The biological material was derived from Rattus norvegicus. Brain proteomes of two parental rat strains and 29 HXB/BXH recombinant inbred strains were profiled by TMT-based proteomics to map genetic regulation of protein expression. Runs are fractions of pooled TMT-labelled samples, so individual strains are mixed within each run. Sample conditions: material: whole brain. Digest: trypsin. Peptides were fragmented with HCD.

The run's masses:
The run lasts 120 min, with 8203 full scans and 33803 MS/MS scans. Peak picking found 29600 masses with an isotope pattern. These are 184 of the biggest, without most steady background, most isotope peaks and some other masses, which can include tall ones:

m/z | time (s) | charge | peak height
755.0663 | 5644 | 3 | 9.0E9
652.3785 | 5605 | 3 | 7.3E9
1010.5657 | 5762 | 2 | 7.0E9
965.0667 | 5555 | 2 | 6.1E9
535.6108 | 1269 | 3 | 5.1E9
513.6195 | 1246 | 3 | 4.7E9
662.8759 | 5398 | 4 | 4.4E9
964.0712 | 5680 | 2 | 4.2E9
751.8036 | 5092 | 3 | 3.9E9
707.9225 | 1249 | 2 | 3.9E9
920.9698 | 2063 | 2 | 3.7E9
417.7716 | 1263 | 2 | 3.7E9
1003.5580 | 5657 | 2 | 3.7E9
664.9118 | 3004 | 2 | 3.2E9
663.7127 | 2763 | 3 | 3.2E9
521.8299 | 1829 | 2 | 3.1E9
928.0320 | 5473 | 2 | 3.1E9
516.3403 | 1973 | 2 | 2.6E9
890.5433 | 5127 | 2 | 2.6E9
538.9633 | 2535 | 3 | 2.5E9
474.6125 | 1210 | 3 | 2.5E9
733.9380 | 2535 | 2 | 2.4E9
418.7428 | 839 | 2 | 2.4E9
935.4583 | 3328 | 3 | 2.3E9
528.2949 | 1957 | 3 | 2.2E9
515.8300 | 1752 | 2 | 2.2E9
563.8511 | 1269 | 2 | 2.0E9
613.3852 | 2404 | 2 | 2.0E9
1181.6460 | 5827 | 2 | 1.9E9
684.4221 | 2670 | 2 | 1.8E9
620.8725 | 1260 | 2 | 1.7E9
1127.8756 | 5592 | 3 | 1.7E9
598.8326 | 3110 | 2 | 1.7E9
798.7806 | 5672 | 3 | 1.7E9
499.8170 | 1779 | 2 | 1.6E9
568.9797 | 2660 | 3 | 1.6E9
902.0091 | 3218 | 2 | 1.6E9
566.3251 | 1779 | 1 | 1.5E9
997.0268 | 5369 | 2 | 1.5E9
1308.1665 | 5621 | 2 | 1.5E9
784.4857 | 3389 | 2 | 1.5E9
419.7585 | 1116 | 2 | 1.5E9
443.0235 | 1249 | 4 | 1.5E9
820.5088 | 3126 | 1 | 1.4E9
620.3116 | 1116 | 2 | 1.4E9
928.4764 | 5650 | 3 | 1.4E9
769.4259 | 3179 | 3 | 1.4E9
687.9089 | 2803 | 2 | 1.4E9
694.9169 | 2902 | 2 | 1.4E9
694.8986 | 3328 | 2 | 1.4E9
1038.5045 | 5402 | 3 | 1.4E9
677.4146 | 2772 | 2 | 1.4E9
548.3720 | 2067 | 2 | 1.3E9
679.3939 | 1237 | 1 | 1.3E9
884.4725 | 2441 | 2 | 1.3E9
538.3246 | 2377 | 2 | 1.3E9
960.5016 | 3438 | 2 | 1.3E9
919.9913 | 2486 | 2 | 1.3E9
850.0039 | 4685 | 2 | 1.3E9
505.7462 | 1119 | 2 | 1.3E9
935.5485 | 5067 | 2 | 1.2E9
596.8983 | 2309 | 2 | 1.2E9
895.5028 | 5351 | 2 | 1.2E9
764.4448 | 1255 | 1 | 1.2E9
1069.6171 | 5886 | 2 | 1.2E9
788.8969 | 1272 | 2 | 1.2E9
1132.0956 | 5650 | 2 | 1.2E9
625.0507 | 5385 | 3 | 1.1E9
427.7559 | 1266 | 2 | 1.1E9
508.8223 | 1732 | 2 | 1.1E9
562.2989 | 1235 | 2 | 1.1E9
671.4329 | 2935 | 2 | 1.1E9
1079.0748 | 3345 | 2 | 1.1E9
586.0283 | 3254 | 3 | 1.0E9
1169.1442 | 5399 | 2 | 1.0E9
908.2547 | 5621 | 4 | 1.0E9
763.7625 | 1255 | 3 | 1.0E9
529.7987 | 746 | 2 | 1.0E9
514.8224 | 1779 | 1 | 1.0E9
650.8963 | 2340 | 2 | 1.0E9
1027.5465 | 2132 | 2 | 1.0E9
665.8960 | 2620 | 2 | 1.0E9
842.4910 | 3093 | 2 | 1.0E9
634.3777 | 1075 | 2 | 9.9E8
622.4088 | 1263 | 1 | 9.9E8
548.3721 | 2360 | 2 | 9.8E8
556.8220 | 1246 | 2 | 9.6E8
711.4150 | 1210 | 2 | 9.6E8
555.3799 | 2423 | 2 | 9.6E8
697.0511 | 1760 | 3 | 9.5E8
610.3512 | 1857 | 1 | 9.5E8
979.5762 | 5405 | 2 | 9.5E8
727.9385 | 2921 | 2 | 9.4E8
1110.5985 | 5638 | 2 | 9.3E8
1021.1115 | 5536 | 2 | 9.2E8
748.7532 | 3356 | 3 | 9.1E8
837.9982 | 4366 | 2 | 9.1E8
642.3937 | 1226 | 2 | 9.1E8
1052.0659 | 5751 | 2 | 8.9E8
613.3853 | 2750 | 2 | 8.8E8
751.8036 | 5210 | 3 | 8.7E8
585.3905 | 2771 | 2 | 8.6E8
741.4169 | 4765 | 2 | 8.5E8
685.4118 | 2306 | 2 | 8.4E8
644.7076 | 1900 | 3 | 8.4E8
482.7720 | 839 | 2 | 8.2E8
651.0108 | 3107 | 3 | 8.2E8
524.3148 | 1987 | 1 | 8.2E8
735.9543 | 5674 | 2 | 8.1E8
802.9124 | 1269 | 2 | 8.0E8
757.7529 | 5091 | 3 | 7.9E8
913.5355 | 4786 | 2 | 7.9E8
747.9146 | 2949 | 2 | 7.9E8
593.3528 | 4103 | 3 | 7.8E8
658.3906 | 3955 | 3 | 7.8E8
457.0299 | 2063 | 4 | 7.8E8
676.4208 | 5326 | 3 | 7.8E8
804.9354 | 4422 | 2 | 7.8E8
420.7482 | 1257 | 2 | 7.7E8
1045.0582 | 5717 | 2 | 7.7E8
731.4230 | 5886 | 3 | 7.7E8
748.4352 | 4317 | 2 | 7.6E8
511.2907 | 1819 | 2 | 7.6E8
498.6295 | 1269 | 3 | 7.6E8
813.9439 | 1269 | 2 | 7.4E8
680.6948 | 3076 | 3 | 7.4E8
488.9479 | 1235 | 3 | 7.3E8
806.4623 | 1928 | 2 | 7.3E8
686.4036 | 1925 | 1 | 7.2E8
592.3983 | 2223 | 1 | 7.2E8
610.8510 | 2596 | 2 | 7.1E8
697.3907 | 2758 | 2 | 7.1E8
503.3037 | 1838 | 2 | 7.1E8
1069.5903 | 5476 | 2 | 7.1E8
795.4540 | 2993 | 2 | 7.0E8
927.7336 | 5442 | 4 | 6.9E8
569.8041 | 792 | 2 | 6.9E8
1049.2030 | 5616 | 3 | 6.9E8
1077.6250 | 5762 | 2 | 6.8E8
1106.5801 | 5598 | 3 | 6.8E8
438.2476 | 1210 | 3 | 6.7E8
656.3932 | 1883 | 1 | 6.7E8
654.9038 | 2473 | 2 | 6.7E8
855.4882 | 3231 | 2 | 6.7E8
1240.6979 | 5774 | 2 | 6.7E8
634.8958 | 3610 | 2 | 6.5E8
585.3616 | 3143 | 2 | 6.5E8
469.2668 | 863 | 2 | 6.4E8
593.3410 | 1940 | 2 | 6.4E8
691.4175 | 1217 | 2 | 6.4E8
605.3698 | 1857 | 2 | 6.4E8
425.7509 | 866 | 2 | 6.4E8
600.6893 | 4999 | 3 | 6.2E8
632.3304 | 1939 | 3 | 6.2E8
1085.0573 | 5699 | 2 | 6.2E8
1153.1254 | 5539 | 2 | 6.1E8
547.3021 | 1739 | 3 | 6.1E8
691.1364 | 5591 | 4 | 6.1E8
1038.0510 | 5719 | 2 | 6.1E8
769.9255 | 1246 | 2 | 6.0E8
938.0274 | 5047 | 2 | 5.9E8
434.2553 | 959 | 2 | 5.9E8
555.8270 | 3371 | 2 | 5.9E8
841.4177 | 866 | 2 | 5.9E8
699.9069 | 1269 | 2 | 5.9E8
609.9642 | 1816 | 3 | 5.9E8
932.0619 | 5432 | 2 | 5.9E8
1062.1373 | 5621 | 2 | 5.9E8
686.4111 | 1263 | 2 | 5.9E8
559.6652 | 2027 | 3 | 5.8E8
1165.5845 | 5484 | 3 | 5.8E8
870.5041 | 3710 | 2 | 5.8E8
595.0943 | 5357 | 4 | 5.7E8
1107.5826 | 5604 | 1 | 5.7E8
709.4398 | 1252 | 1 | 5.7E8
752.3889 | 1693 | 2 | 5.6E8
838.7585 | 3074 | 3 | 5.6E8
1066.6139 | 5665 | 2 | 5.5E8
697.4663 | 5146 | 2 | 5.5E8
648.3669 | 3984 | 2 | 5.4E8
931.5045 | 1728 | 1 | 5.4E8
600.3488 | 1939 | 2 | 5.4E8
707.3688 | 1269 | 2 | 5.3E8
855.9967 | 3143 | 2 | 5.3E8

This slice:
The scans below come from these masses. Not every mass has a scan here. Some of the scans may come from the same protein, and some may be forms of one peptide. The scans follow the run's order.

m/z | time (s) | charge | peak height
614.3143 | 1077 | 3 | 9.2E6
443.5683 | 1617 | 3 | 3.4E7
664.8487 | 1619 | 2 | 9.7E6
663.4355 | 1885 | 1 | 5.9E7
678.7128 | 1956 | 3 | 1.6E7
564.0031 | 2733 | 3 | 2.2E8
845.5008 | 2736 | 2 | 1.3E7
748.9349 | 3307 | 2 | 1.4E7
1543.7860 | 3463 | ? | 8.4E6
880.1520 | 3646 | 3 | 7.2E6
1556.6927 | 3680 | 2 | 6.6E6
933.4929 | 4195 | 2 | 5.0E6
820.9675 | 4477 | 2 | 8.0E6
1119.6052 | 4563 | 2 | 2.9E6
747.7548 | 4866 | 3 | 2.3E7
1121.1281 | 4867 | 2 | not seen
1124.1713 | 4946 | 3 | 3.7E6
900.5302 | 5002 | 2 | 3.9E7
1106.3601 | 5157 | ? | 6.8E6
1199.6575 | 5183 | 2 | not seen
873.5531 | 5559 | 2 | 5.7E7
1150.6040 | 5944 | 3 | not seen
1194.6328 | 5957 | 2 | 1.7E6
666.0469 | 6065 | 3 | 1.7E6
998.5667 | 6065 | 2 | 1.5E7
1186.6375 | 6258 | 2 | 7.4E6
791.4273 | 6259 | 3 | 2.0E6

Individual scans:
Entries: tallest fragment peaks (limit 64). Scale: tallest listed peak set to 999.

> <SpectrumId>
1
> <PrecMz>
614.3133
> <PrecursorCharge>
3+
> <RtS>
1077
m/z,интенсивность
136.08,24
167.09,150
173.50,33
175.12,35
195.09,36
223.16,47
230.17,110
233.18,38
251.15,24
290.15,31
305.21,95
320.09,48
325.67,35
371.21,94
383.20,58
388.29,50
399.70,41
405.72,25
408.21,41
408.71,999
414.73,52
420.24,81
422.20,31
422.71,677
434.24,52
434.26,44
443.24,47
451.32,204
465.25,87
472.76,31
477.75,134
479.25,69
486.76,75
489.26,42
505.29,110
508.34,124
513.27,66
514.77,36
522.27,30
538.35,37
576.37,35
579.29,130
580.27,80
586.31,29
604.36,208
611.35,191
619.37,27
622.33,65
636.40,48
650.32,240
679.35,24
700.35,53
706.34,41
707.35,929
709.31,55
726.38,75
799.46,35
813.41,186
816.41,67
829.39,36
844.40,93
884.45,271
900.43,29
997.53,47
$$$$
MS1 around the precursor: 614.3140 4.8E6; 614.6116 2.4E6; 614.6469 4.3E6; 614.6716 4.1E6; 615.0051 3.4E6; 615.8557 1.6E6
Assignment: [+304.2071]-C[+57.0215]GGAGHIASDC[+57.0215]K[+304.2071] - 0.99
Identified fragments: 707.35 = b5, 422.71 = b6²⁺, 884.45 = y5, 650.32 = b4, 451.32 = y1, 611.35 = y2, 813.41 = y4, 167.09 = internal GH-CO, 579.29 = b3, 305.21 = intact tag, 844.40 = b6, 465.25 = b1, 726.38 = y3, 479.25 = b7²⁺, 816.41 = a6, 622.33 = a4, 997.53 = y6, 223.16 = internal HI-CO, 195.09 = internal GH, 514.77 = b8²⁺, 679.35 = a5, 251.15 = internal HI

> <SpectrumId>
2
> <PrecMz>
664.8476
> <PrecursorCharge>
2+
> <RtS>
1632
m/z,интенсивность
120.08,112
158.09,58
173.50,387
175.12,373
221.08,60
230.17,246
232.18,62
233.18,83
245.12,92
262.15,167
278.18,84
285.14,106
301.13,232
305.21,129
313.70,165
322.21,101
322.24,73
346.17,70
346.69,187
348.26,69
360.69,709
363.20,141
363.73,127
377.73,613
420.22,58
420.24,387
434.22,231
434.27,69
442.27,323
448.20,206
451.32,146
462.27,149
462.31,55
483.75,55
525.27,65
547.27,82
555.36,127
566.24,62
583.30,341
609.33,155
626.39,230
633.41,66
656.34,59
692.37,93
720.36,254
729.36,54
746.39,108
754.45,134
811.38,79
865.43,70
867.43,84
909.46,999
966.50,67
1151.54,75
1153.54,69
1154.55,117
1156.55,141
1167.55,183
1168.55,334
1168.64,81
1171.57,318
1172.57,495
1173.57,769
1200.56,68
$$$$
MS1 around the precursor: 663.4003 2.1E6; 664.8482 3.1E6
Assignment: [+304.2071]-DYHFVTSR - 0.99
Identified fragments: 909.46 = y7, 420.24 = b1, 175.12 = y1, 583.30 = b2, 720.36 = b3, 434.22 = b4²⁺, 448.20 = internal YHF, 262.15 = y2, 609.33 = y5, 462.27 = y4, 363.20 = y3, 305.21 = intact tag, 120.08 = imm F, 746.39 = y6, 692.37 = a3, 245.12 = y2-NH3, 867.43 = b4, 547.27 = internal YHFV, 346.17 = y3-NH3, 966.50 = b5, 525.27 = b6-H2O²⁺, 656.34 = precursor-NH3²⁺, 158.09 = y1-NH3, 483.75 = b5²⁺, 729.36 = y6-NH3

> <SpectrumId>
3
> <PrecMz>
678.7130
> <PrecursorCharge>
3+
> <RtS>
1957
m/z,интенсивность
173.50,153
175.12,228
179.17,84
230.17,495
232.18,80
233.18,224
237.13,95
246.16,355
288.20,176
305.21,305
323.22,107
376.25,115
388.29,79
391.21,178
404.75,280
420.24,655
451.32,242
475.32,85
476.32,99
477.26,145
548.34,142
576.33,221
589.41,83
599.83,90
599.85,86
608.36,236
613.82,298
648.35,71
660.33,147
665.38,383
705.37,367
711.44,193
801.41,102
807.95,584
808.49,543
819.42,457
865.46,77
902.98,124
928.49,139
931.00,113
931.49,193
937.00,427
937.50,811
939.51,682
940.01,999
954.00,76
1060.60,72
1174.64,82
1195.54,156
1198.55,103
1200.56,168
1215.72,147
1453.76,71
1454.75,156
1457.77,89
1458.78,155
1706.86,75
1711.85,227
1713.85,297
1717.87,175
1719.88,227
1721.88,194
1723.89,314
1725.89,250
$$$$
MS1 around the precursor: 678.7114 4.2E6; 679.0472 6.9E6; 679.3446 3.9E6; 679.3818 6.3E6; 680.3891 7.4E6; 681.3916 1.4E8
Assignment: [+304.2071]-DGVENPGPRPPYK[+304.2071] - 0.99
Identified fragments: 420.24 = b1, 807.95 = y12²⁺, 808.49 = y4, 819.42 = b5, 665.38 = y9²⁺, 705.37 = b4, 305.21 = intact tag, 613.82 = b9²⁺, 404.75 = y4²⁺, 451.32 = y1, 608.36 = y8²⁺, 576.33 = b3, 711.44 = y3, 1215.72 = y8, 477.26 = b2, 548.34 = a3, 599.85 = y8-NH3²⁺

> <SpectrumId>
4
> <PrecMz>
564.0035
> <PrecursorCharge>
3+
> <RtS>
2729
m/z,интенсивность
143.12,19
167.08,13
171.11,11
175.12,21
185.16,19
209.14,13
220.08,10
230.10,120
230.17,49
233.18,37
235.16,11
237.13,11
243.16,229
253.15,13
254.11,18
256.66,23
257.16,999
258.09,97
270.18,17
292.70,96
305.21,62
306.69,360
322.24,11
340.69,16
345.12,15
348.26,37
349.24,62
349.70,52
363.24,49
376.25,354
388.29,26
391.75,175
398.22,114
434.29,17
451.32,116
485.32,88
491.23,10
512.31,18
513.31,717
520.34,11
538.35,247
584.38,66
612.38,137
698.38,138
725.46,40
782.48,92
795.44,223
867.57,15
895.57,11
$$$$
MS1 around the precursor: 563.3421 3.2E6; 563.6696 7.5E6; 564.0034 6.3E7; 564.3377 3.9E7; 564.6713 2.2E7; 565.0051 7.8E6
Assignment: [+304.2071]-AHVIGIPC[+57.0215]SK[+304.2071] - 0.99
Identified fragments: 257.16 = b2²⁺, 513.31 = b2, 306.69 = b3²⁺, 376.25 = b1, 538.35 = y2, 795.44 = y4, 391.75 = b5²⁺, 698.38 = y3, 612.38 = b3, 230.10 = internal PC[+57.0215]-CO, 451.32 = y1, 398.22 = y4²⁺, 258.09 = internal PC[+57.0215], 782.48 = b5, 485.32 = a2, 584.38 = a3, 305.21 = intact tag, 349.70 = y3²⁺, 363.24 = b4²⁺, 725.46 = b4, 348.26 = a1, 143.12 = internal IG-CO, 434.29 = y1-NH3, 270.18 = internal VIG, 340.69 = y3-H2O²⁺, 867.57 = a6, 345.12 = internal PC[+57.0215]S, 209.14 = internal HV-CO, 171.11 = internal IG, 237.13 = internal HV, 520.34 = y2-H2O, 895.57 = b6

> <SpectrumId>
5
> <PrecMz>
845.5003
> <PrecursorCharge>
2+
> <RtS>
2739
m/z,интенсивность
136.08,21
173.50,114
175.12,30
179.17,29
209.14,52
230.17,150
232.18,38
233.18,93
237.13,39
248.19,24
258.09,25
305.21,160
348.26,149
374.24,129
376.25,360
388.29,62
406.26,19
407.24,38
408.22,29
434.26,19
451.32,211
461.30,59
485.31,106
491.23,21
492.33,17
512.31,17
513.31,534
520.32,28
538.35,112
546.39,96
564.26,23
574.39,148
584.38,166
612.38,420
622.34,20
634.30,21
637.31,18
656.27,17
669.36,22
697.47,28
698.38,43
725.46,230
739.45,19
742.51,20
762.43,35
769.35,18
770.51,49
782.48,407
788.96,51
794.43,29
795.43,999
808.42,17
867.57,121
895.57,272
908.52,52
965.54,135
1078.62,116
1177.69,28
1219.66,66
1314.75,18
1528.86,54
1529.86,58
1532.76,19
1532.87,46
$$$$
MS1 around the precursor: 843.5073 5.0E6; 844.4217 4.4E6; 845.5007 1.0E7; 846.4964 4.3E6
The same neutral mass as scan 4, at another charge and at about the same time. Shared peaks include scan 4's b3, b4, b5, b6, y1, y2, y3 and y4.
Assignment: [+304.2071]-AHVIGIPC[+57.0215]SK[+304.2071] - 0.99
Identified fragments: 795.43 = y4, 513.31 = b2, 612.38 = b3, 782.48 = b5, 376.25 = b1, 895.57 = b6, 725.46 = b4, 451.32 = y1, 584.38 = a3, 305.21 = intact tag, 348.26 = a1, 965.54 = y6, 867.57 = a6, 1078.62 = y7, 538.35 = y2, 485.31 = a2, 908.52 = y5, 209.14 = internal HV-CO, 698.38 = y3, 237.13 = internal HV, 407.24 = internal HVIG, 1177.69 = y8, 697.47 = a4, 258.09 = internal PC[+57.0215], 1314.75 = y9

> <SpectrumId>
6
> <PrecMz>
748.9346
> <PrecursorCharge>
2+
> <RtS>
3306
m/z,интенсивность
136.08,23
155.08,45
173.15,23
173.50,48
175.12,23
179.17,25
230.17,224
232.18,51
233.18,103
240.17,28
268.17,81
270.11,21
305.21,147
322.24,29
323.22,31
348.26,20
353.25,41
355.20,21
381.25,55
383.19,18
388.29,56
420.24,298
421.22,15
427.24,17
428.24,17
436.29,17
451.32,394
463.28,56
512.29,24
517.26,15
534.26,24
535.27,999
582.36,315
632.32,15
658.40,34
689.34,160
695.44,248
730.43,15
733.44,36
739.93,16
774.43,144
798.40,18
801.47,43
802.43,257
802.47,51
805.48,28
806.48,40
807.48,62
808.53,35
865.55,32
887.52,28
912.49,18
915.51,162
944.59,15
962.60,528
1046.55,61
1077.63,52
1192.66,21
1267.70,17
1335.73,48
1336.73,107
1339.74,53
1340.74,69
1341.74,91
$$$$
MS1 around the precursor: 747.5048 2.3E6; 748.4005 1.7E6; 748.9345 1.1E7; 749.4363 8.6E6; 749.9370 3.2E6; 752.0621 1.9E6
Assignment: [+304.2071]-DDPGIIMK[+304.2071] - 0.99
Identified fragments: 535.27 = b2, 962.60 = y6, 451.32 = y1, 582.36 = y2, 420.24 = b1, 802.43 = b5, 695.44 = y3, 915.51 = b6, 689.34 = b4, 305.21 = intact tag, 774.43 = a5, 268.17 = internal PGI, 1046.55 = b7, 381.25 = internal PGII, 1077.63 = y7, 155.08 = internal PG, 808.53 = y4, 865.55 = y5, 887.52 = a6, 512.29 = internal PGIIM, 270.11 = internal DPG, 383.19 = internal DPGI, 739.93 = precursor-H2O²⁺, 632.32 = b3, 517.26 = b2-H2O

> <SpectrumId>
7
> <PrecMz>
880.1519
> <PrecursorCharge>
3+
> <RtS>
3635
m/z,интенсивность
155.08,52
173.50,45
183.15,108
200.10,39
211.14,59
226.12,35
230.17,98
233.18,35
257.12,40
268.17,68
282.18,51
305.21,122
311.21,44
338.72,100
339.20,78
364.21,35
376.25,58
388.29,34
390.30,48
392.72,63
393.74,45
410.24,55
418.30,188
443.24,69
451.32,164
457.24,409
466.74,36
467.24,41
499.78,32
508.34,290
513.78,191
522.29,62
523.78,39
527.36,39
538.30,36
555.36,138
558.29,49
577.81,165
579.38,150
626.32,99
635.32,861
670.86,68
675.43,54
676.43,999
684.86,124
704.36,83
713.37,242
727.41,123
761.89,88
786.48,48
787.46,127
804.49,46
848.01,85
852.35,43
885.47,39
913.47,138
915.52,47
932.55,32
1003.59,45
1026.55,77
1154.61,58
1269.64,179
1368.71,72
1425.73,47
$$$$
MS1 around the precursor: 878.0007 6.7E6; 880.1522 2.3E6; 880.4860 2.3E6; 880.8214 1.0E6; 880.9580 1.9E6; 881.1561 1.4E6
Assignment: [+304.2071]-LHGDGELQDVGPLAQQPAGK[+304.2071] - 0.99
Identified fragments: 676.43 = y4, 635.32 = b9²⁺, 457.24 = b6²⁺, 508.34 = y2, 713.37 = b11²⁺, 513.78 = b7²⁺, 418.30 = b1, 1269.64 = b9, 577.81 = b8²⁺, 451.32 = y1, 579.38 = y3, 555.36 = b2, 913.47 = b6, 787.46 = y5-NH3, 684.86 = b10²⁺, 727.41 = b4, 305.21 = intact tag, 183.15 = internal PL-CO, 338.72 = y4²⁺, 626.32 = b9-H2O²⁺, 761.89 = b12²⁺, 704.36 = b11-H2O²⁺, 339.20 = internal GPLA, 1026.55 = b7, 1368.71 = b10, 268.17 = internal GPL, 392.72 = b5²⁺, 211.14 = internal PL, 1154.61 = b8, 410.24 = internal PLAQ, 155.08 = internal GP, 282.18 = internal PLA, 390.30 = a1, 915.52 = y6-NH3, 1425.73 = b11, 804.49 = y5, 1003.59 = y7, 257.12 = internal QQ, 200.10 = internal AQ, 527.36 = a2, 885.47 = a6, 538.30 = internal PLAQQ, 226.12 = internal QP, 364.21 = b4²⁺, 932.55 = y6

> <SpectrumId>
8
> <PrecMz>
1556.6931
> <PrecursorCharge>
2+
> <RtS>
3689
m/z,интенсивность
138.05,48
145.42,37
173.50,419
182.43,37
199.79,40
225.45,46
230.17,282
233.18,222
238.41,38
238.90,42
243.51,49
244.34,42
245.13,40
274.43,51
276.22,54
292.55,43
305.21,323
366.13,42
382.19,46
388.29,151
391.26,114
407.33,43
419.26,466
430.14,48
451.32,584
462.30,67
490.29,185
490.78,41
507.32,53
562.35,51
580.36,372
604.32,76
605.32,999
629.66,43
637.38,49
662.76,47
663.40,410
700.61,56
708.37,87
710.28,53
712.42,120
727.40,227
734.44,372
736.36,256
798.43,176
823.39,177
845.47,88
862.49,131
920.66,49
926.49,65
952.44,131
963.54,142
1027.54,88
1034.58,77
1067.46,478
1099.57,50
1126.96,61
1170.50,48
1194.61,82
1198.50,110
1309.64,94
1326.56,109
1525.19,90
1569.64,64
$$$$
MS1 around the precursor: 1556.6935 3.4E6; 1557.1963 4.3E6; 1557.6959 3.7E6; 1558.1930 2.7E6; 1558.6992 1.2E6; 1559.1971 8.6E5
Assignment: [+304.2071]-NADMSEDMQQDAVDC[+57.0215]ATQAM[+15.9949]EK[+304.2071] - 0.99
Identified fragments: 605.32 = b3, 451.32 = y1, 1067.46 = b7, 419.26 = b1, 663.40 = y3-CH4SO, 734.44 = y4-CH4SO, 580.36 = y2, 305.21 = intact tag, 736.36 = b4, 727.40 = y3, 490.29 = b2, 823.39 = b5, 798.43 = y4, 963.54 = y6-CH4SO, 952.44 = b6, 862.49 = y5-CH4SO, 391.26 = a1, 1198.50 = b8, 1326.56 = b9, 1309.64 = y9-CH4SO, 1027.54 = y6, 708.37 = a4, 1194.61 = y8-CH4SO, 1034.58 = y7-CH4SO, 462.30 = a2, 926.49 = y5, 1569.64 = b11, 562.35 = y2-H2O, 1170.50 = a8

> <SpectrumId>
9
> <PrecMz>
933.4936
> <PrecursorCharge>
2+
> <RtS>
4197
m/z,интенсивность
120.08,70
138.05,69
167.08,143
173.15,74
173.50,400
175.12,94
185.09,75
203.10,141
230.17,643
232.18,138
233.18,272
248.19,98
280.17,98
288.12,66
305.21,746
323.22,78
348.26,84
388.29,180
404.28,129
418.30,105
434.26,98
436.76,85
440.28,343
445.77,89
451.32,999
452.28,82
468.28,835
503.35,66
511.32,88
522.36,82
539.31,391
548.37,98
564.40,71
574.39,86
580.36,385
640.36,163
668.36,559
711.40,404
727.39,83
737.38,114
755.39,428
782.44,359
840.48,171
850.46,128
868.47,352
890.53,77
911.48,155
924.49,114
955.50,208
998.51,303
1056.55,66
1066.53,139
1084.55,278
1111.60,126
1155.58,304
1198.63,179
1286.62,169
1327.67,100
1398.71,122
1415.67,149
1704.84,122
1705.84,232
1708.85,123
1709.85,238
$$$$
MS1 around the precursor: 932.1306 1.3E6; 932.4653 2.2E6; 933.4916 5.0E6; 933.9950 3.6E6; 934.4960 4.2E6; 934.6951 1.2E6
Assignment: [+304.2071]-YAESLSEAMEK[+304.2071] - 0.99
Identified fragments: 451.32 = y1, 468.28 = b1, 305.21 = intact tag, 668.36 = b3, 755.39 = b4, 711.40 = y3, 539.31 = b2, 580.36 = y2, 782.44 = y4, 868.47 = b5, 440.28 = a1, 1155.58 = b8, 998.51 = y6, 1084.55 = b7, 955.50 = b6, 1198.63 = y8, 840.48 = a5, 1286.62 = b9, 640.36 = a3, 911.48 = y5, 1415.67 = b10, 1066.53 = b7-H2O, 850.46 = b5-H2O, 1111.60 = y7, 1398.71 = y10, 737.38 = b4-H2O, 924.49 = precursor-H2O²⁺, 1327.67 = y9, 511.32 = a2, 727.39 = a4, 1056.55 = a7, 288.12 = internal AES

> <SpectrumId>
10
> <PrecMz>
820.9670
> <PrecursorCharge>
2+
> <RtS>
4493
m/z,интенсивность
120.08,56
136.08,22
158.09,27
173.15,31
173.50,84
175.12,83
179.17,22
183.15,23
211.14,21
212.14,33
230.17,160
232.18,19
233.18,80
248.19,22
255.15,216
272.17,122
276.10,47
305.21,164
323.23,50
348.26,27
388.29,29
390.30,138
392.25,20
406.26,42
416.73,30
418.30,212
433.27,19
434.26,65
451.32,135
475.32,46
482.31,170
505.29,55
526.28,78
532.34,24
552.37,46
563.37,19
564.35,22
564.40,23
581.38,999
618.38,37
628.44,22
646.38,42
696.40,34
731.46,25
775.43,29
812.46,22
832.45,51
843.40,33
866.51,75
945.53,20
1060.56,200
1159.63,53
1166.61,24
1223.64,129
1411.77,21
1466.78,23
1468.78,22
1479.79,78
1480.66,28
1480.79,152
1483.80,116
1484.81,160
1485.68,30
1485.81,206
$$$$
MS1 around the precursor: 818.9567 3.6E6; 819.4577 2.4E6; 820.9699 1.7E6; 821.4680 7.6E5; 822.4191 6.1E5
Assignment: [+304.2071]-IGGNEGIDVPIPR - 0.99
Identified fragments: 581.38 = y5, 255.15 = y2-NH3, 418.30 = b1, 1060.56 = b8, 482.31 = y4, 305.21 = intact tag, 390.30 = a1, 1223.64 = y12, 272.17 = y2, 175.12 = y1, 866.51 = y8, 1159.63 = b9, 832.45 = b6, 475.32 = b2, 646.38 = b4, 696.40 = y6, 775.43 = b5, 158.09 = y1-NH3, 532.34 = b3, 1166.61 = y11, 183.15 = internal PI-CO, 564.35 = y5-NH3, 812.46 = precursor-NH3²⁺, 211.14 = internal PI, 945.53 = b7

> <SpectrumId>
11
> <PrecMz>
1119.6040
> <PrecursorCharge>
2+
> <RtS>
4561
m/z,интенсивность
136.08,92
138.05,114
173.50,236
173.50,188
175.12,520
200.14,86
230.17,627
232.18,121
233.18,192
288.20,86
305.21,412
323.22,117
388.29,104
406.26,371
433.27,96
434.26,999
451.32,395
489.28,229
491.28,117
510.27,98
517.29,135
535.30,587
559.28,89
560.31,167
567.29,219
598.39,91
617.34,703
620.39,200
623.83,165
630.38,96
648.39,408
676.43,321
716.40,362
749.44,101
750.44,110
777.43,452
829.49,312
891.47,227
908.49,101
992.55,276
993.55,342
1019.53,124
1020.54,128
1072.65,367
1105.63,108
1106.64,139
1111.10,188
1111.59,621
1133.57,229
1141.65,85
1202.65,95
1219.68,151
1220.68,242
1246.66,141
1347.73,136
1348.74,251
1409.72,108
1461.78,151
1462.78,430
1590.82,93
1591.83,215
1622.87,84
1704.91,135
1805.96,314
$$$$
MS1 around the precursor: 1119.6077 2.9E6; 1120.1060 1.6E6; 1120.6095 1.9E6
Assignment: [+304.2071]-ETLENQNLYLVGASNIR - 0.99
Identified fragments: 434.26 = b1, 617.34 = y6, 535.30 = b2, 175.12 = y1, 777.43 = b4, 305.21 = intact tag, 648.39 = b3, 406.26 = a1, 716.40 = y7, 993.55 = y9 M+1, 829.49 = y8, 992.55 = y9, 489.28 = y4, 1133.57 = b7, 891.47 = b5, 620.39 = a3, 1111.10 = precursor-NH3²⁺, 560.31 = y5, 1219.68 = y11, 1461.78 = y13, 1246.66 = b8, 1106.64 = y10 M+1, 1347.73 = y12, 517.29 = b2-H2O, 1020.54 = b6 M+1, 1019.53 = b6, 1409.72 = b9, 1105.63 = y10, 749.44 = a4, 630.38 = b3-H2O, 1202.65 = y11-NH3, 1590.82 = y14, 136.08 = imm Y, 288.20 = y2

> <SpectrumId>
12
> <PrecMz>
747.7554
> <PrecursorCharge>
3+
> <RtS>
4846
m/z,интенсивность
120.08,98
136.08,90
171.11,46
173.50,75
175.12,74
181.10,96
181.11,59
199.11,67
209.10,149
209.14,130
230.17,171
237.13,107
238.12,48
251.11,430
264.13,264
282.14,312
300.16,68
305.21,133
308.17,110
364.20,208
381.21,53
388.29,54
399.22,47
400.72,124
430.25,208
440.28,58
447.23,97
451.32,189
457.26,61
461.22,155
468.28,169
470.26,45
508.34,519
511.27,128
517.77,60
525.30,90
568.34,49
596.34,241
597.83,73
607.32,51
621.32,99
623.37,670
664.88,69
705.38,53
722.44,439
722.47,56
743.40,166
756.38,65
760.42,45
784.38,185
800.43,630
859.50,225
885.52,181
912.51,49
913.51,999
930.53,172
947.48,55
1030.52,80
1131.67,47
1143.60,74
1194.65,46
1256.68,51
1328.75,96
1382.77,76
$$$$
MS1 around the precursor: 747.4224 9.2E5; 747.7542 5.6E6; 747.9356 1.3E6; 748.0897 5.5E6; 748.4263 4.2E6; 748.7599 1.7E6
Assignment: [+304.2071]-YGAFGLPTTVAHVDGK[+304.2071] - 0.99
Identified fragments: 913.51 = b6, 623.37 = y3, 800.43 = b5, 508.34 = y2, 722.44 = y4, 282.14 = internal PTT-H2O, 596.34 = b3, 859.50 = y5, 430.25 = y5²⁺, 451.32 = y1, 885.52 = a6, 930.53 = y6, 468.28 = b1, 743.40 = b4, 209.10 = internal AH, 305.21 = intact tag, 209.14 = internal HV-CO, 308.17 = internal VAH, 237.13 = internal HV, 120.08 = imm F, 181.10 = internal PT-H2O, 1328.75 = y10, 525.30 = b2, 136.08 = imm Y, 1382.77 = b11, 664.88 = y10²⁺, 300.16 = internal PTT, 199.11 = internal PT, 457.26 = y6-NH3²⁺, 181.11 = internal AH-CO, 440.28 = a1, 607.32 = internal PTTVAH, 568.34 = a3, 399.22 = internal PTTV, 171.11 = internal GL, 1194.65 = b9-H2O, 470.26 = internal PTTVA, 760.42 = b12²⁺

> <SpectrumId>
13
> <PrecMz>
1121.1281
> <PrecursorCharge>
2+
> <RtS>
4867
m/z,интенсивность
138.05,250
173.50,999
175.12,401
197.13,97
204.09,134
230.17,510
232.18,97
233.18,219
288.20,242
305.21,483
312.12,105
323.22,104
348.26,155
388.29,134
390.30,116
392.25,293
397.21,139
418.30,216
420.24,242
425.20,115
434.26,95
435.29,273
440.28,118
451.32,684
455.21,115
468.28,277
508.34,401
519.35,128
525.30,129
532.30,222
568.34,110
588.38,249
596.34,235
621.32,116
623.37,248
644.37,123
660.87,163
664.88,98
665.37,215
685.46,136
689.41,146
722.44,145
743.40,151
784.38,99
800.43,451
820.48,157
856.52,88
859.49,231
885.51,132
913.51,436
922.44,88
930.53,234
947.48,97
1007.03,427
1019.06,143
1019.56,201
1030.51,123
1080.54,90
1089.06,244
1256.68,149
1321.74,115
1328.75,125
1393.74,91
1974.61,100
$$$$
Same neutral mass as scan 12, in a different charge state and at about the same time. The peaks in common include that scan's y1, y2, y3, y4, y5, y6, y10 and y10²⁺.
Assignment: [+304.2071]-YGAFGLPTTVAHVDGK[+304.2071] - 0.99
Identified fragments: 451.32 = y1, 305.21 = intact tag, 800.43 = b5, 913.51 = b6, 508.34 = y2, 468.28 = b1, 623.37 = y3, 596.34 = b3, 930.53 = y6, 859.49 = y5, 743.40 = b4, 722.44 = y4, 885.51 = a6, 525.30 = b2, 1328.75 = y10, 440.28 = a1, 568.34 = a3, 664.88 = y10²⁺

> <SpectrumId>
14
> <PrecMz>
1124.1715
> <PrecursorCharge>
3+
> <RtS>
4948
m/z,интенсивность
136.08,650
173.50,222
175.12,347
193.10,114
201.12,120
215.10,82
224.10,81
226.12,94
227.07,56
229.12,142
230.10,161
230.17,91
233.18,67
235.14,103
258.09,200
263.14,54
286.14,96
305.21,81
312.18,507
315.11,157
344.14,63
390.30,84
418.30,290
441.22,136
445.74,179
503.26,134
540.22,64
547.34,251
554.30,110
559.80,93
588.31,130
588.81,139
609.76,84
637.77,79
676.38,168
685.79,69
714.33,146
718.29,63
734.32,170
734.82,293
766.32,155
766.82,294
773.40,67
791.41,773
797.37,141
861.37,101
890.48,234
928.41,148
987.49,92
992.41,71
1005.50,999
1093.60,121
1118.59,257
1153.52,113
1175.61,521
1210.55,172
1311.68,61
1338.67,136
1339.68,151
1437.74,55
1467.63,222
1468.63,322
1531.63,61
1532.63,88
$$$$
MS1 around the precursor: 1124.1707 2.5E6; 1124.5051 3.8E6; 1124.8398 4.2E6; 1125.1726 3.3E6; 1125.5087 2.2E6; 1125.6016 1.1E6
Assignment: [+304.2071]-LEEDVDLGYVEDGTPC[+57.0215]GPQMM[+15.9949]C[+57.0215]LEHR - 0.95
Identified fragments: 1005.50 = b6, 791.41 = b4, 136.08 = imm Y, 1175.61 = b8, 312.18 = y2, 175.12 = y1, 1468.63 = y12-CH4SO M+1, 734.82 = y12-CH4SO²⁺ M+1, 418.30 = b1, 1118.59 = b7, 547.34 = b2, 890.48 = b5, 1467.63 = y12-CH4SO, 258.09 = internal PC[+57.0215], 1210.55 = y10-CH4SO, 734.32 = y12-CH4SO²⁺, 676.38 = b3, 230.10 = internal PC[+57.0215]-CO, 315.11 = internal PC[+57.0215]G, 766.32 = y12²⁺, 1339.68 = b9 M+1, 928.41 = y7-CH4SO, 714.33 = y5, 229.12 = internal DL, 797.37 = y6-CH4SO, 1338.67 = b9, 441.22 = y3, 201.12 = internal DL-CO, 1153.52 = y9-CH4SO, 554.30 = y4, 235.14 = internal YV-CO, 861.37 = y6, 286.14 = internal DLG, 226.12 = internal PQ, 987.49 = b6-H2O, 1532.63 = y12 M+1, 390.30 = a1, 215.10 = internal DV, 305.21 = intact tag, 637.77 = y10²⁺, 992.41 = y7, 773.40 = b4-H2O, 540.22 = internal C[+57.0215]LEH, 344.14 = internal EDV, 1531.63 = y12, 1437.74 = b10, 263.14 = internal YV

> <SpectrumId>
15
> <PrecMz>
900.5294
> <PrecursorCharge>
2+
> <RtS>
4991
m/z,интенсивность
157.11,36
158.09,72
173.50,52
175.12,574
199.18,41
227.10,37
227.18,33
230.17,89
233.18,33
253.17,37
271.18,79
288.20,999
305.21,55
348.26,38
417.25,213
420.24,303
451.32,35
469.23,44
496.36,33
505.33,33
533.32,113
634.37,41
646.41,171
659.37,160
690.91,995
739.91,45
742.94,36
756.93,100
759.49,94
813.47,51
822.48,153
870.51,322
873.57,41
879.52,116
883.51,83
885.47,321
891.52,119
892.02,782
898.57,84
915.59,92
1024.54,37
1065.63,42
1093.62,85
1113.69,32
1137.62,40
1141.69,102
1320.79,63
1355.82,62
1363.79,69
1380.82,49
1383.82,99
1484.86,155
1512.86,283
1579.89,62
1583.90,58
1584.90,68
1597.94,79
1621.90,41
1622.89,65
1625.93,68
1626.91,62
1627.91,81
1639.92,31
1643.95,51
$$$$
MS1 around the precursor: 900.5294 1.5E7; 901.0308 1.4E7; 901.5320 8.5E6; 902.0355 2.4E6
Assignment: [+304.2071]-DILLRPELEELR - 0.99
Identified fragments: 288.20 = y2, 690.91 = y11²⁺, 892.02 = precursor-NH3²⁺, 175.12 = y1, 885.47 = y7, 420.24 = b1, 1512.86 = b10, 417.25 = y3, 646.41 = b3, 659.37 = y5, 1484.86 = a10, 891.52 = precursor-H2O²⁺, 533.32 = b2, 1141.69 = b7, 756.93 = b10²⁺, 1383.82 = b9, 759.49 = b4, 915.59 = b5, 898.57 = b5-NH3, 271.18 = y2-NH3, 1597.94 = a11, 158.09 = y1-NH3, 1363.79 = y11-NH3, 1625.93 = b11, 1355.82 = a9, 305.21 = intact tag, 813.47 = b11²⁺, 1380.82 = y11, 469.23 = internal PELE, 199.18 = internal IL-CO, 634.37 = y10²⁺, 1137.62 = y9-NH3, 1024.54 = y8-NH3, 227.10 = internal PE, 157.11 = y1-H2O, 505.33 = a2, 227.18 = internal IL, 496.36 = internal ILLR, 1113.69 = a7

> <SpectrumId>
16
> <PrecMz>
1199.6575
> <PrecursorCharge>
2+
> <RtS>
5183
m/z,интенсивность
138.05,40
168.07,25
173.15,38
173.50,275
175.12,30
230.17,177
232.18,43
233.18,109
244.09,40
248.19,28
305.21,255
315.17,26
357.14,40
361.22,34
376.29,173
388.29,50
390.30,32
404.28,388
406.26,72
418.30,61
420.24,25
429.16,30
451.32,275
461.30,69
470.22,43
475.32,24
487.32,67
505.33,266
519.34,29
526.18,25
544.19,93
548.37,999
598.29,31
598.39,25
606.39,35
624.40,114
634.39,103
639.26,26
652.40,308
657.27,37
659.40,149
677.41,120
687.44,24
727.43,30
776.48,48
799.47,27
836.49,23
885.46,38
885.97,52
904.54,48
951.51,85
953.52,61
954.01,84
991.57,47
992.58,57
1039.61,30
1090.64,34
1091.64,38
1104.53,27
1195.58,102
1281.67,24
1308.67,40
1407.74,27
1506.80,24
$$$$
Assignment: [+304.2071]-VTFPSDEDIVSGAVEPK[+304.2071] - 0.99
Identified fragments: 548.37 = y2, 404.28 = b1, 652.40 = b3, 451.32 = y1, 505.33 = b2, 305.21 = intact tag, 376.29 = a1, 659.40 = y3-H2O, 677.41 = y3, 624.40 = a3, 634.39 = b3-H2O, 1195.58 = b8, 544.19 = internal PSDED, 951.51 = b6, 487.32 = b2-H2O, 992.58 = y7 M+1, 776.48 = y4, 904.54 = y6, 991.57 = y7, 1308.67 = b9, 1091.64 = y8 M+1, 657.27 = internal PSDEDI, 1090.64 = y8, 429.16 = internal PSDE, 1407.74 = b10, 315.17 = internal VSGA, 836.49 = b5

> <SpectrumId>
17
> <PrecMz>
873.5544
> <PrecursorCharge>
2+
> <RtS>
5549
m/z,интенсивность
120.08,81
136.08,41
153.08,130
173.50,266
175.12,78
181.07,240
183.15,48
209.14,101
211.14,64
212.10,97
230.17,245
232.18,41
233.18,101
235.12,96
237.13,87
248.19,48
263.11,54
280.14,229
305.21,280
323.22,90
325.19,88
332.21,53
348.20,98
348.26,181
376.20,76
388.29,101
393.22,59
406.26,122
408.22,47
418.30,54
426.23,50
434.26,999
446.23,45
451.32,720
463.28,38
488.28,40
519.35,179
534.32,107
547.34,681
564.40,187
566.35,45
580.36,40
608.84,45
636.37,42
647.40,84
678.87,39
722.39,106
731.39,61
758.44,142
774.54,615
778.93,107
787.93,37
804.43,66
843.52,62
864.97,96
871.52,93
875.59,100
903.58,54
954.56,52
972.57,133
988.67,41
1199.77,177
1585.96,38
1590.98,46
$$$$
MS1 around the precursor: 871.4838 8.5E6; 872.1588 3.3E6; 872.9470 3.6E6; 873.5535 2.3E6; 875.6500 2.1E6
Assignment: [+304.2071]-EIPNLTPLIK[+304.2071] - 0.99
Identified fragments: 434.26 = b1, 451.32 = y1, 547.34 = b2, 774.54 = y4, 305.21 = intact tag, 564.40 = y2, 519.35 = a2, 1199.77 = y8, 758.44 = b4, 972.57 = b6, 406.26 = a1, 875.59 = y5, 212.10 = internal PN, 871.52 = b5, 325.19 = internal IPN, 211.14 = internal IP, 843.52 = a5, 954.56 = b6-H2O, 426.23 = internal PNLT, 183.15 = internal IP-CO, 636.37 = internal PNLTPL, 988.67 = y6

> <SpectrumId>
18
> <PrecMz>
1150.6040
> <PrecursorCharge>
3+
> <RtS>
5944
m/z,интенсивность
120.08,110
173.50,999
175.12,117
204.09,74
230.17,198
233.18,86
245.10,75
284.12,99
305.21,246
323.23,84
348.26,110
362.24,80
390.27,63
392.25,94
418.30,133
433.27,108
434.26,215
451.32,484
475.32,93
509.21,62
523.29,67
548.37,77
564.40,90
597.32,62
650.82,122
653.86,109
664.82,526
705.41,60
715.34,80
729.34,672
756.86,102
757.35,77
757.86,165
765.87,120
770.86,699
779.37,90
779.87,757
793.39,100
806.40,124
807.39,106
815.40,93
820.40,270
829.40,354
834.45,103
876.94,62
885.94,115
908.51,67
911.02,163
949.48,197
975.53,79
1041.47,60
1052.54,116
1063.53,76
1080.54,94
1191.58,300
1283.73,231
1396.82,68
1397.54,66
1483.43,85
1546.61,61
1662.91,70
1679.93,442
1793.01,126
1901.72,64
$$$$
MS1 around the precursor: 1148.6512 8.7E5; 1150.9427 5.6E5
Assignment: [+304.2071]-EATVEDGGQHETVIPGELPLVQELTNTLR - 0.99
Identified fragments: 779.87 = b12²⁺, 770.86 = b12-H2O²⁺, 729.34 = b11²⁺, 664.82 = b10²⁺, 1679.93 = y15, 829.40 = b13²⁺, 1191.58 = b9, 820.40 = b13-H2O²⁺, 305.21 = intact tag, 1283.73 = y11, 434.26 = b1, 949.48 = b6, 1793.01 = y16, 175.12 = y1, 885.94 = b14²⁺, 834.45 = b5, 284.12 = internal PGE, 1063.53 = b8, 1662.91 = y15-NH3, 1396.82 = y12, 876.94 = b14-H2O²⁺, 705.41 = b4

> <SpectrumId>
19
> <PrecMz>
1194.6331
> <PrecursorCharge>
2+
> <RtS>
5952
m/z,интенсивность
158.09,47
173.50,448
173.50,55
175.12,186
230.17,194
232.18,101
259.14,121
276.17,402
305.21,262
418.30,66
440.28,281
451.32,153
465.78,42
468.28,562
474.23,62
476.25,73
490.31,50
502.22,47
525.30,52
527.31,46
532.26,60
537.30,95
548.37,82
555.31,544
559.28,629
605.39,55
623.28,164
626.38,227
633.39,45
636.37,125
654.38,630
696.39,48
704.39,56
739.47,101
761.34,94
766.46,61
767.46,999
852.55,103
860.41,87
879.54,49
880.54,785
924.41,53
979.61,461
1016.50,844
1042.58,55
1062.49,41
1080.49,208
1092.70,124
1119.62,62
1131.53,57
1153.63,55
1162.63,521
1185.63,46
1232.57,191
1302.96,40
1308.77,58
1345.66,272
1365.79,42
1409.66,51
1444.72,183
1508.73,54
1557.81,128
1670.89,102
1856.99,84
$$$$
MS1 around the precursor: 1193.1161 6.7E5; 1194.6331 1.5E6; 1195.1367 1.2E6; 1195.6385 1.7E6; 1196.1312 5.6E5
Assignment: [+304.2071]-YSVLLVLTDGVVSDM[+15.9949]AETR - 0.99
Identified fragments: 767.46 = b4, 1016.50 = y10-CH4SO, 880.54 = b5, 654.38 = b3, 559.28 = y5-CH4SO, 468.28 = b1, 555.31 = b2, 1162.63 = precursor-CH4SO²⁺, 979.61 = b6, 276.17 = y2, 440.28 = a1, 1345.66 = y13-CH4SO, 305.21 = intact tag, 626.38 = a3, 1080.49 = y10, 1232.57 = y12-CH4SO, 175.12 = y1, 1444.72 = y14-CH4SO, 623.28 = y5, 1557.81 = y15-CH4SO, 636.37 = b3-H2O, 1092.70 = b7, 259.14 = y2-NH3, 852.55 = a5, 1670.89 = y16-CH4SO, 739.47 = a4, 537.30 = b2-H2O, 761.34 = y7-CH4SO, 860.41 = y8-CH4SO, 1856.99 = y18-CH4SO, 476.25 = y4, 1308.77 = b9, 1131.53 = y11-CH4SO, 1508.73 = y14, 924.41 = y8, 1409.66 = y13, 158.09 = y1-NH3, 527.31 = a2, 1185.63 = precursor-H2O²⁺, 1365.79 = b10, 1062.49 = y10-H2O

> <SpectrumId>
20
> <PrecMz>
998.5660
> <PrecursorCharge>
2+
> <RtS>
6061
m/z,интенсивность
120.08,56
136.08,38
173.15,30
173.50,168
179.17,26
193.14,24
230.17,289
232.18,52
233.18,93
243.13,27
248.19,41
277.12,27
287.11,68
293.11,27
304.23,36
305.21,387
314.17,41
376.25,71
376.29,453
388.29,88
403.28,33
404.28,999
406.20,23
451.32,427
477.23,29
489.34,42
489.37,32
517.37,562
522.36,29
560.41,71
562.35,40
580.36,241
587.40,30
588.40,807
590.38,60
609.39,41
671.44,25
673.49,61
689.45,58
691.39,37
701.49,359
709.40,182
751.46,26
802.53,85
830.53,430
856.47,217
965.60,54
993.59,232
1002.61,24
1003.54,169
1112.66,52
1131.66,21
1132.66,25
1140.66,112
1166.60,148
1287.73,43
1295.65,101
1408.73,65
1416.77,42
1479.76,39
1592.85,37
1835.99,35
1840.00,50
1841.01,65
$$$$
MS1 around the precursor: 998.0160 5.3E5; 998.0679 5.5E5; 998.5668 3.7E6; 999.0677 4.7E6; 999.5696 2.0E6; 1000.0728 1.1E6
Assignment: [+304.2071]-VLAIEYFFEEK[+304.2071] - 0.99
Identified fragments: 404.28 = b1, 588.40 = b3, 517.37 = b2, 376.29 = a1, 830.53 = b5, 451.32 = y1, 305.21 = intact tag, 701.49 = b4, 580.36 = y2, 993.59 = b6, 856.47 = y4, 709.40 = y3, 1003.54 = y5, 1166.60 = y6, 1140.66 = b7, 1295.65 = y7, 802.53 = a5, 560.41 = a3, 1408.73 = y8, 673.49 = a4, 120.08 = imm F, 965.60 = a6, 1112.66 = a7, 1287.73 = b8, 1416.77 = b9, 314.17 = internal AIE, 562.35 = y2-H2O, 1479.76 = y9, 136.08 = imm Y, 691.39 = y3-H2O, 1592.85 = y10, 489.37 = a2, 477.23 = internal AIEY, 243.13 = internal IE, 277.12 = internal FE, 293.11 = internal EY, 406.20 = internal IEY

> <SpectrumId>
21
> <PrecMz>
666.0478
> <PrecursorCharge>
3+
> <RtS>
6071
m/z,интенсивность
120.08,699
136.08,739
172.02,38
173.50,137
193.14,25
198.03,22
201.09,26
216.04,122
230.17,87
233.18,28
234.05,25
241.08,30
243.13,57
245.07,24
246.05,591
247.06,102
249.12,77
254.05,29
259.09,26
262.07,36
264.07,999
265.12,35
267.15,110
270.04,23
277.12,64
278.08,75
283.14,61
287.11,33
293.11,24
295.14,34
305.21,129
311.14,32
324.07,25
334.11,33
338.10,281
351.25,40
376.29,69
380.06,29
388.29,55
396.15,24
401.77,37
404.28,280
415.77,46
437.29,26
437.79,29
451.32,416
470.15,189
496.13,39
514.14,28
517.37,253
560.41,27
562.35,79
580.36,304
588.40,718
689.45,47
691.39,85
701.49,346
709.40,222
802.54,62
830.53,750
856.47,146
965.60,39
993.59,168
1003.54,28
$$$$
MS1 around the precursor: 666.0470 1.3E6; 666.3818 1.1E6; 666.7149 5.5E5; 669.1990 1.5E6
The same neutral mass as scan 20, in a different charge state and at about the same time. Recurring here: scan 20's b4, b5, b6, y1, y2, y3, y4 and y5.
Assignment: [+304.2071]-VLAIEYFFEEK[+304.2071] - 0.99
Identified fragments: 830.53 = b5, 136.08 = imm Y, 588.40 = b3, 120.08 = imm F, 451.32 = y1, 701.49 = b4, 580.36 = y2, 404.28 = b1, 517.37 = b2, 709.40 = y3, 993.59 = b6, 856.47 = y4, 305.21 = intact tag, 267.15 = internal FF-CO, 691.39 = y3-H2O, 562.35 = y2-H2O, 249.12 = internal FE-CO, 376.29 = a1, 277.12 = internal FE, 802.54 = a5, 283.14 = internal YF-CO, 243.13 = internal IE, 965.60 = a6, 265.12 = internal EY-CO, 295.14 = internal FF, 311.14 = internal YF, 241.08 = internal EE-H2O, 1003.54 = y5, 560.41 = a3, 259.09 = internal EE, 293.11 = internal EY

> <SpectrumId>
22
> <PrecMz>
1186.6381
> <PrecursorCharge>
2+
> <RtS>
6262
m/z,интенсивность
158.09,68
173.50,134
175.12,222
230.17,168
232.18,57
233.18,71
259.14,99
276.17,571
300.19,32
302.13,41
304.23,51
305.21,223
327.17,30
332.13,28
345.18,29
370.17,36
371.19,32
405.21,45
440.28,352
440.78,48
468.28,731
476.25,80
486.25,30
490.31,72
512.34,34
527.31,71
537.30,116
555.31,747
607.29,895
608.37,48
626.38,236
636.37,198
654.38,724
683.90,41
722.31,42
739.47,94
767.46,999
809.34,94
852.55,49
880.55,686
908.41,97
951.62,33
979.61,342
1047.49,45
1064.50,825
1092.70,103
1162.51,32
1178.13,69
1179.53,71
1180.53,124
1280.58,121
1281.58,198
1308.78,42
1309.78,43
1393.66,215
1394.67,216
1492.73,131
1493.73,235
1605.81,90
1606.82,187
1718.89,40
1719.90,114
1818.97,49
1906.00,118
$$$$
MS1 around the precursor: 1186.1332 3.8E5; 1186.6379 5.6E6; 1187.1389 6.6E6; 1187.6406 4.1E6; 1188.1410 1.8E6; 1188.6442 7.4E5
Compared with scan 19, this peptide measures about 15.99 Da lighter. The peaks in common include scan 19's b4, b5, b6, b7, b9, y1, y2 and y4. Moved by the same mass: that scan's y5 to 607.29, y8 to 908.41, y10 to 1064.50, y13 to 1393.66, y14 to 1492.73.
Assignment: [+304.2071]-YSVLLVLTDGVVSDMAETR - 0.99
Identified fragments: 767.46 = b4, 607.29 = y5, 1064.50 = y10, 555.31 = b2, 468.28 = b1, 654.38 = b3, 880.55 = b5, 276.17 = y2, 440.28 = a1, 979.61 = b6, 626.38 = a3, 1493.73 = y14 M+1, 305.21 = intact tag, 175.12 = y1, 1394.67 = y13 M+1, 1393.66 = y13, 636.37 = b3-H2O, 1492.73 = y14, 1280.58 = y12, 537.30 = b2-H2O, 1092.70 = b7, 259.14 = y2-NH3, 908.41 = y8, 739.47 = a4, 809.34 = y7, 1605.81 = y15, 476.25 = y4, 527.31 = a2, 1179.53 = y11, 1178.13 = precursor-NH3²⁺, 158.09 = y1-NH3, 852.55 = a5, 405.21 = y3, 1309.78 = b9 M+1, 722.31 = y6, 1308.78 = b9, 302.13 = internal VSD, 1718.89 = y16, 951.62 = a6, 371.19 = internal DGVV, 300.19 = internal SVL, 1162.51 = y11-NH3, 332.13 = internal MAE

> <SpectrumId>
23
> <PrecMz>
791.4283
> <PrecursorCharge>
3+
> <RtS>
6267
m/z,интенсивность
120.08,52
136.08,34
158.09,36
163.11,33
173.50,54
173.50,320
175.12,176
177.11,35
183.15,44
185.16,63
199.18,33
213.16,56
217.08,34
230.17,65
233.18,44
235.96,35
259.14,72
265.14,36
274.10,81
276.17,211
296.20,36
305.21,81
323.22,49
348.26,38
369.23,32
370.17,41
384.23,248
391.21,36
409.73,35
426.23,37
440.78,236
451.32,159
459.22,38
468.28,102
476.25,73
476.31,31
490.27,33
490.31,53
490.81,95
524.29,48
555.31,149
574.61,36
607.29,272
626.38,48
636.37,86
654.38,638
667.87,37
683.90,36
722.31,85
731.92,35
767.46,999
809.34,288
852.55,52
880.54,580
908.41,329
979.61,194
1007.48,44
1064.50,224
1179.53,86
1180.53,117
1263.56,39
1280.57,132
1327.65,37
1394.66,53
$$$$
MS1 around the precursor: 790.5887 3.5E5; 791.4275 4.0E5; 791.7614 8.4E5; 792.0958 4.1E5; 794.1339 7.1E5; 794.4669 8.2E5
The same neutral mass as scan 22, in a different charge state and at about the same time. The peaks in common include that scan's y4, y5, y6, y7, y8, y10, y11 and y12.
Assignment: [+304.2071]-YSVLLVLTDGVVSDMAETR - 0.99
Identified fragments: 767.46 = b4, 654.38 = b3, 880.54 = b5, 908.41 = y8, 809.34 = y7, 607.29 = y5, 1064.50 = y10, 276.17 = y2, 979.61 = b6, 175.12 = y1, 555.31 = b2, 1280.57 = y12, 1180.53 = y11 M+1, 468.28 = b1, 636.37 = b3-H2O, 1179.53 = y11, 722.31 = y6, 274.10 = internal TDG, 305.21 = intact tag, 476.25 = y4, 259.14 = y2-NH3, 185.16 = internal VL-CO, 213.16 = internal VL, 852.55 = a5, 626.38 = a3, 1007.48 = y9, 1263.56 = y12-NH3, 459.22 = y4-NH3, 158.09 = y1-NH3, 136.08 = imm Y, 217.08 = internal TD

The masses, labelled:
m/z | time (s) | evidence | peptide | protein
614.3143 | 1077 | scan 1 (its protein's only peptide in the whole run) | [+304.2071]-C[+57.0215]GGAGHIASDC[+57.0215]K[+304.2071] | Sf1 (rests on one peptide)
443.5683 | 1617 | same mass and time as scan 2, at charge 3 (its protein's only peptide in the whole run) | [+304.2071]-DYHFVTSR | Dlg1 (rests on one peptide)
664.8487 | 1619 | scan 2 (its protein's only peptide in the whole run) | [+304.2071]-DYHFVTSR | Dlg1 (rests on one peptide)
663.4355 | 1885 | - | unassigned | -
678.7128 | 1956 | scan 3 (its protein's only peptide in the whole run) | [+304.2071]-DGVENPGPRPPYK[+304.2071] | Begain (rests on one peptide)
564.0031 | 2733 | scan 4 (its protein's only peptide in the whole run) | [+304.2071]-AHVIGIPC[+57.0215]SK[+304.2071] | Omg (rests on one peptide)
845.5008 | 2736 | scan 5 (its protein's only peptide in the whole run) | [+304.2071]-AHVIGIPC[+57.0215]SK[+304.2071] | Omg (rests on one peptide)
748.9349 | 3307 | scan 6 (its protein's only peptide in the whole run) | [+304.2071]-DDPGIIMK[+304.2071] | Fgfr1op2 (rests on one peptide)
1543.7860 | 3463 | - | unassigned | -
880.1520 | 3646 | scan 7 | [+304.2071]-LHGDGELQDVGPLAQQPAGK[+304.2071] | Bltp3a
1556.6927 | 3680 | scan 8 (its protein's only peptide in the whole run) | [+304.2071]-NADMSEDMQQDAVDC[+57.0215]ATQAM[+15.9949]EK[+304.2071] | Dynll2 (rests on one peptide)
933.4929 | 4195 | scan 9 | [+304.2071]-YAESLSEAMEK[+304.2071] | Bltp3a
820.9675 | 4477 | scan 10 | [+304.2071]-IGGNEGIDVPIPR | Fubp1
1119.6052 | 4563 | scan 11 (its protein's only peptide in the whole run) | [+304.2071]-ETLENQNLYLVGASNIR | Ano10 (rests on one peptide)
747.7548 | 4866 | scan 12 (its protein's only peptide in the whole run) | [+304.2071]-YGAFGLPTTVAHVDGK[+304.2071] | Gstk1 (rests on one peptide)
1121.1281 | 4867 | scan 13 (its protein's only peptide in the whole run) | [+304.2071]-YGAFGLPTTVAHVDGK[+304.2071] | Gstk1 (rests on one peptide)
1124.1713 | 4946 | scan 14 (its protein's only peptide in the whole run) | [+304.2071]-LEEDVDLGYVEDGTPC[+57.0215]GPQMM[+15.9949]C[+57.0215]LEHR | Adam22 (rests on one peptide)
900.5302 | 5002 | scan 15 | [+304.2071]-DILLRPELEELR | Cyb5r3
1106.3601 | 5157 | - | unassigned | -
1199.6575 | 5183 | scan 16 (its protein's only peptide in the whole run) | [+304.2071]-VTFPSDEDIVSGAVEPK[+304.2071] | Ppp1r37 (rests on one peptide)
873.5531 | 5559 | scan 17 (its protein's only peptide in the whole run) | [+304.2071]-EIPNLTPLIK[+304.2071] | Lrrc4c (rests on one peptide)
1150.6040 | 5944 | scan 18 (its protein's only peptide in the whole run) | [+304.2071]-EATVEDGGQHETVIPGELPLVQELTNTLR | Dock5 (rests on one peptide)
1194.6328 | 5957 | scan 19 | [+304.2071]-YSVLLVLTDGVVSDM[+15.9949]AETR | Cpne6
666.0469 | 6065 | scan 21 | [+304.2071]-VLAIEYFFEEK[+304.2071] | Cpne6
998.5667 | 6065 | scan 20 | [+304.2071]-VLAIEYFFEEK[+304.2071] | Cpne6
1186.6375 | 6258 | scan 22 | [+304.2071]-YSVLLVLTDGVVSDMAETR | Cpne6
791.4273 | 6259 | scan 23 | [+304.2071]-YSVLLVLTDGVVSDMAETR | Cpne6

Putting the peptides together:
- Scans 7 and 9: 2 peptides of Bridge-like lipid transfer protein family member 3A (Bltp3a, A0A8I5ZTR4). These scans cover residues 256-266 and 946-965 of its 1447 residues.
- Scans 19, 20, 21, 22 and 23: 2 peptides of Copine-6 (Cpne6, A6KH05). These scans cover residues 74-84 and 435-453 of its 557 residues.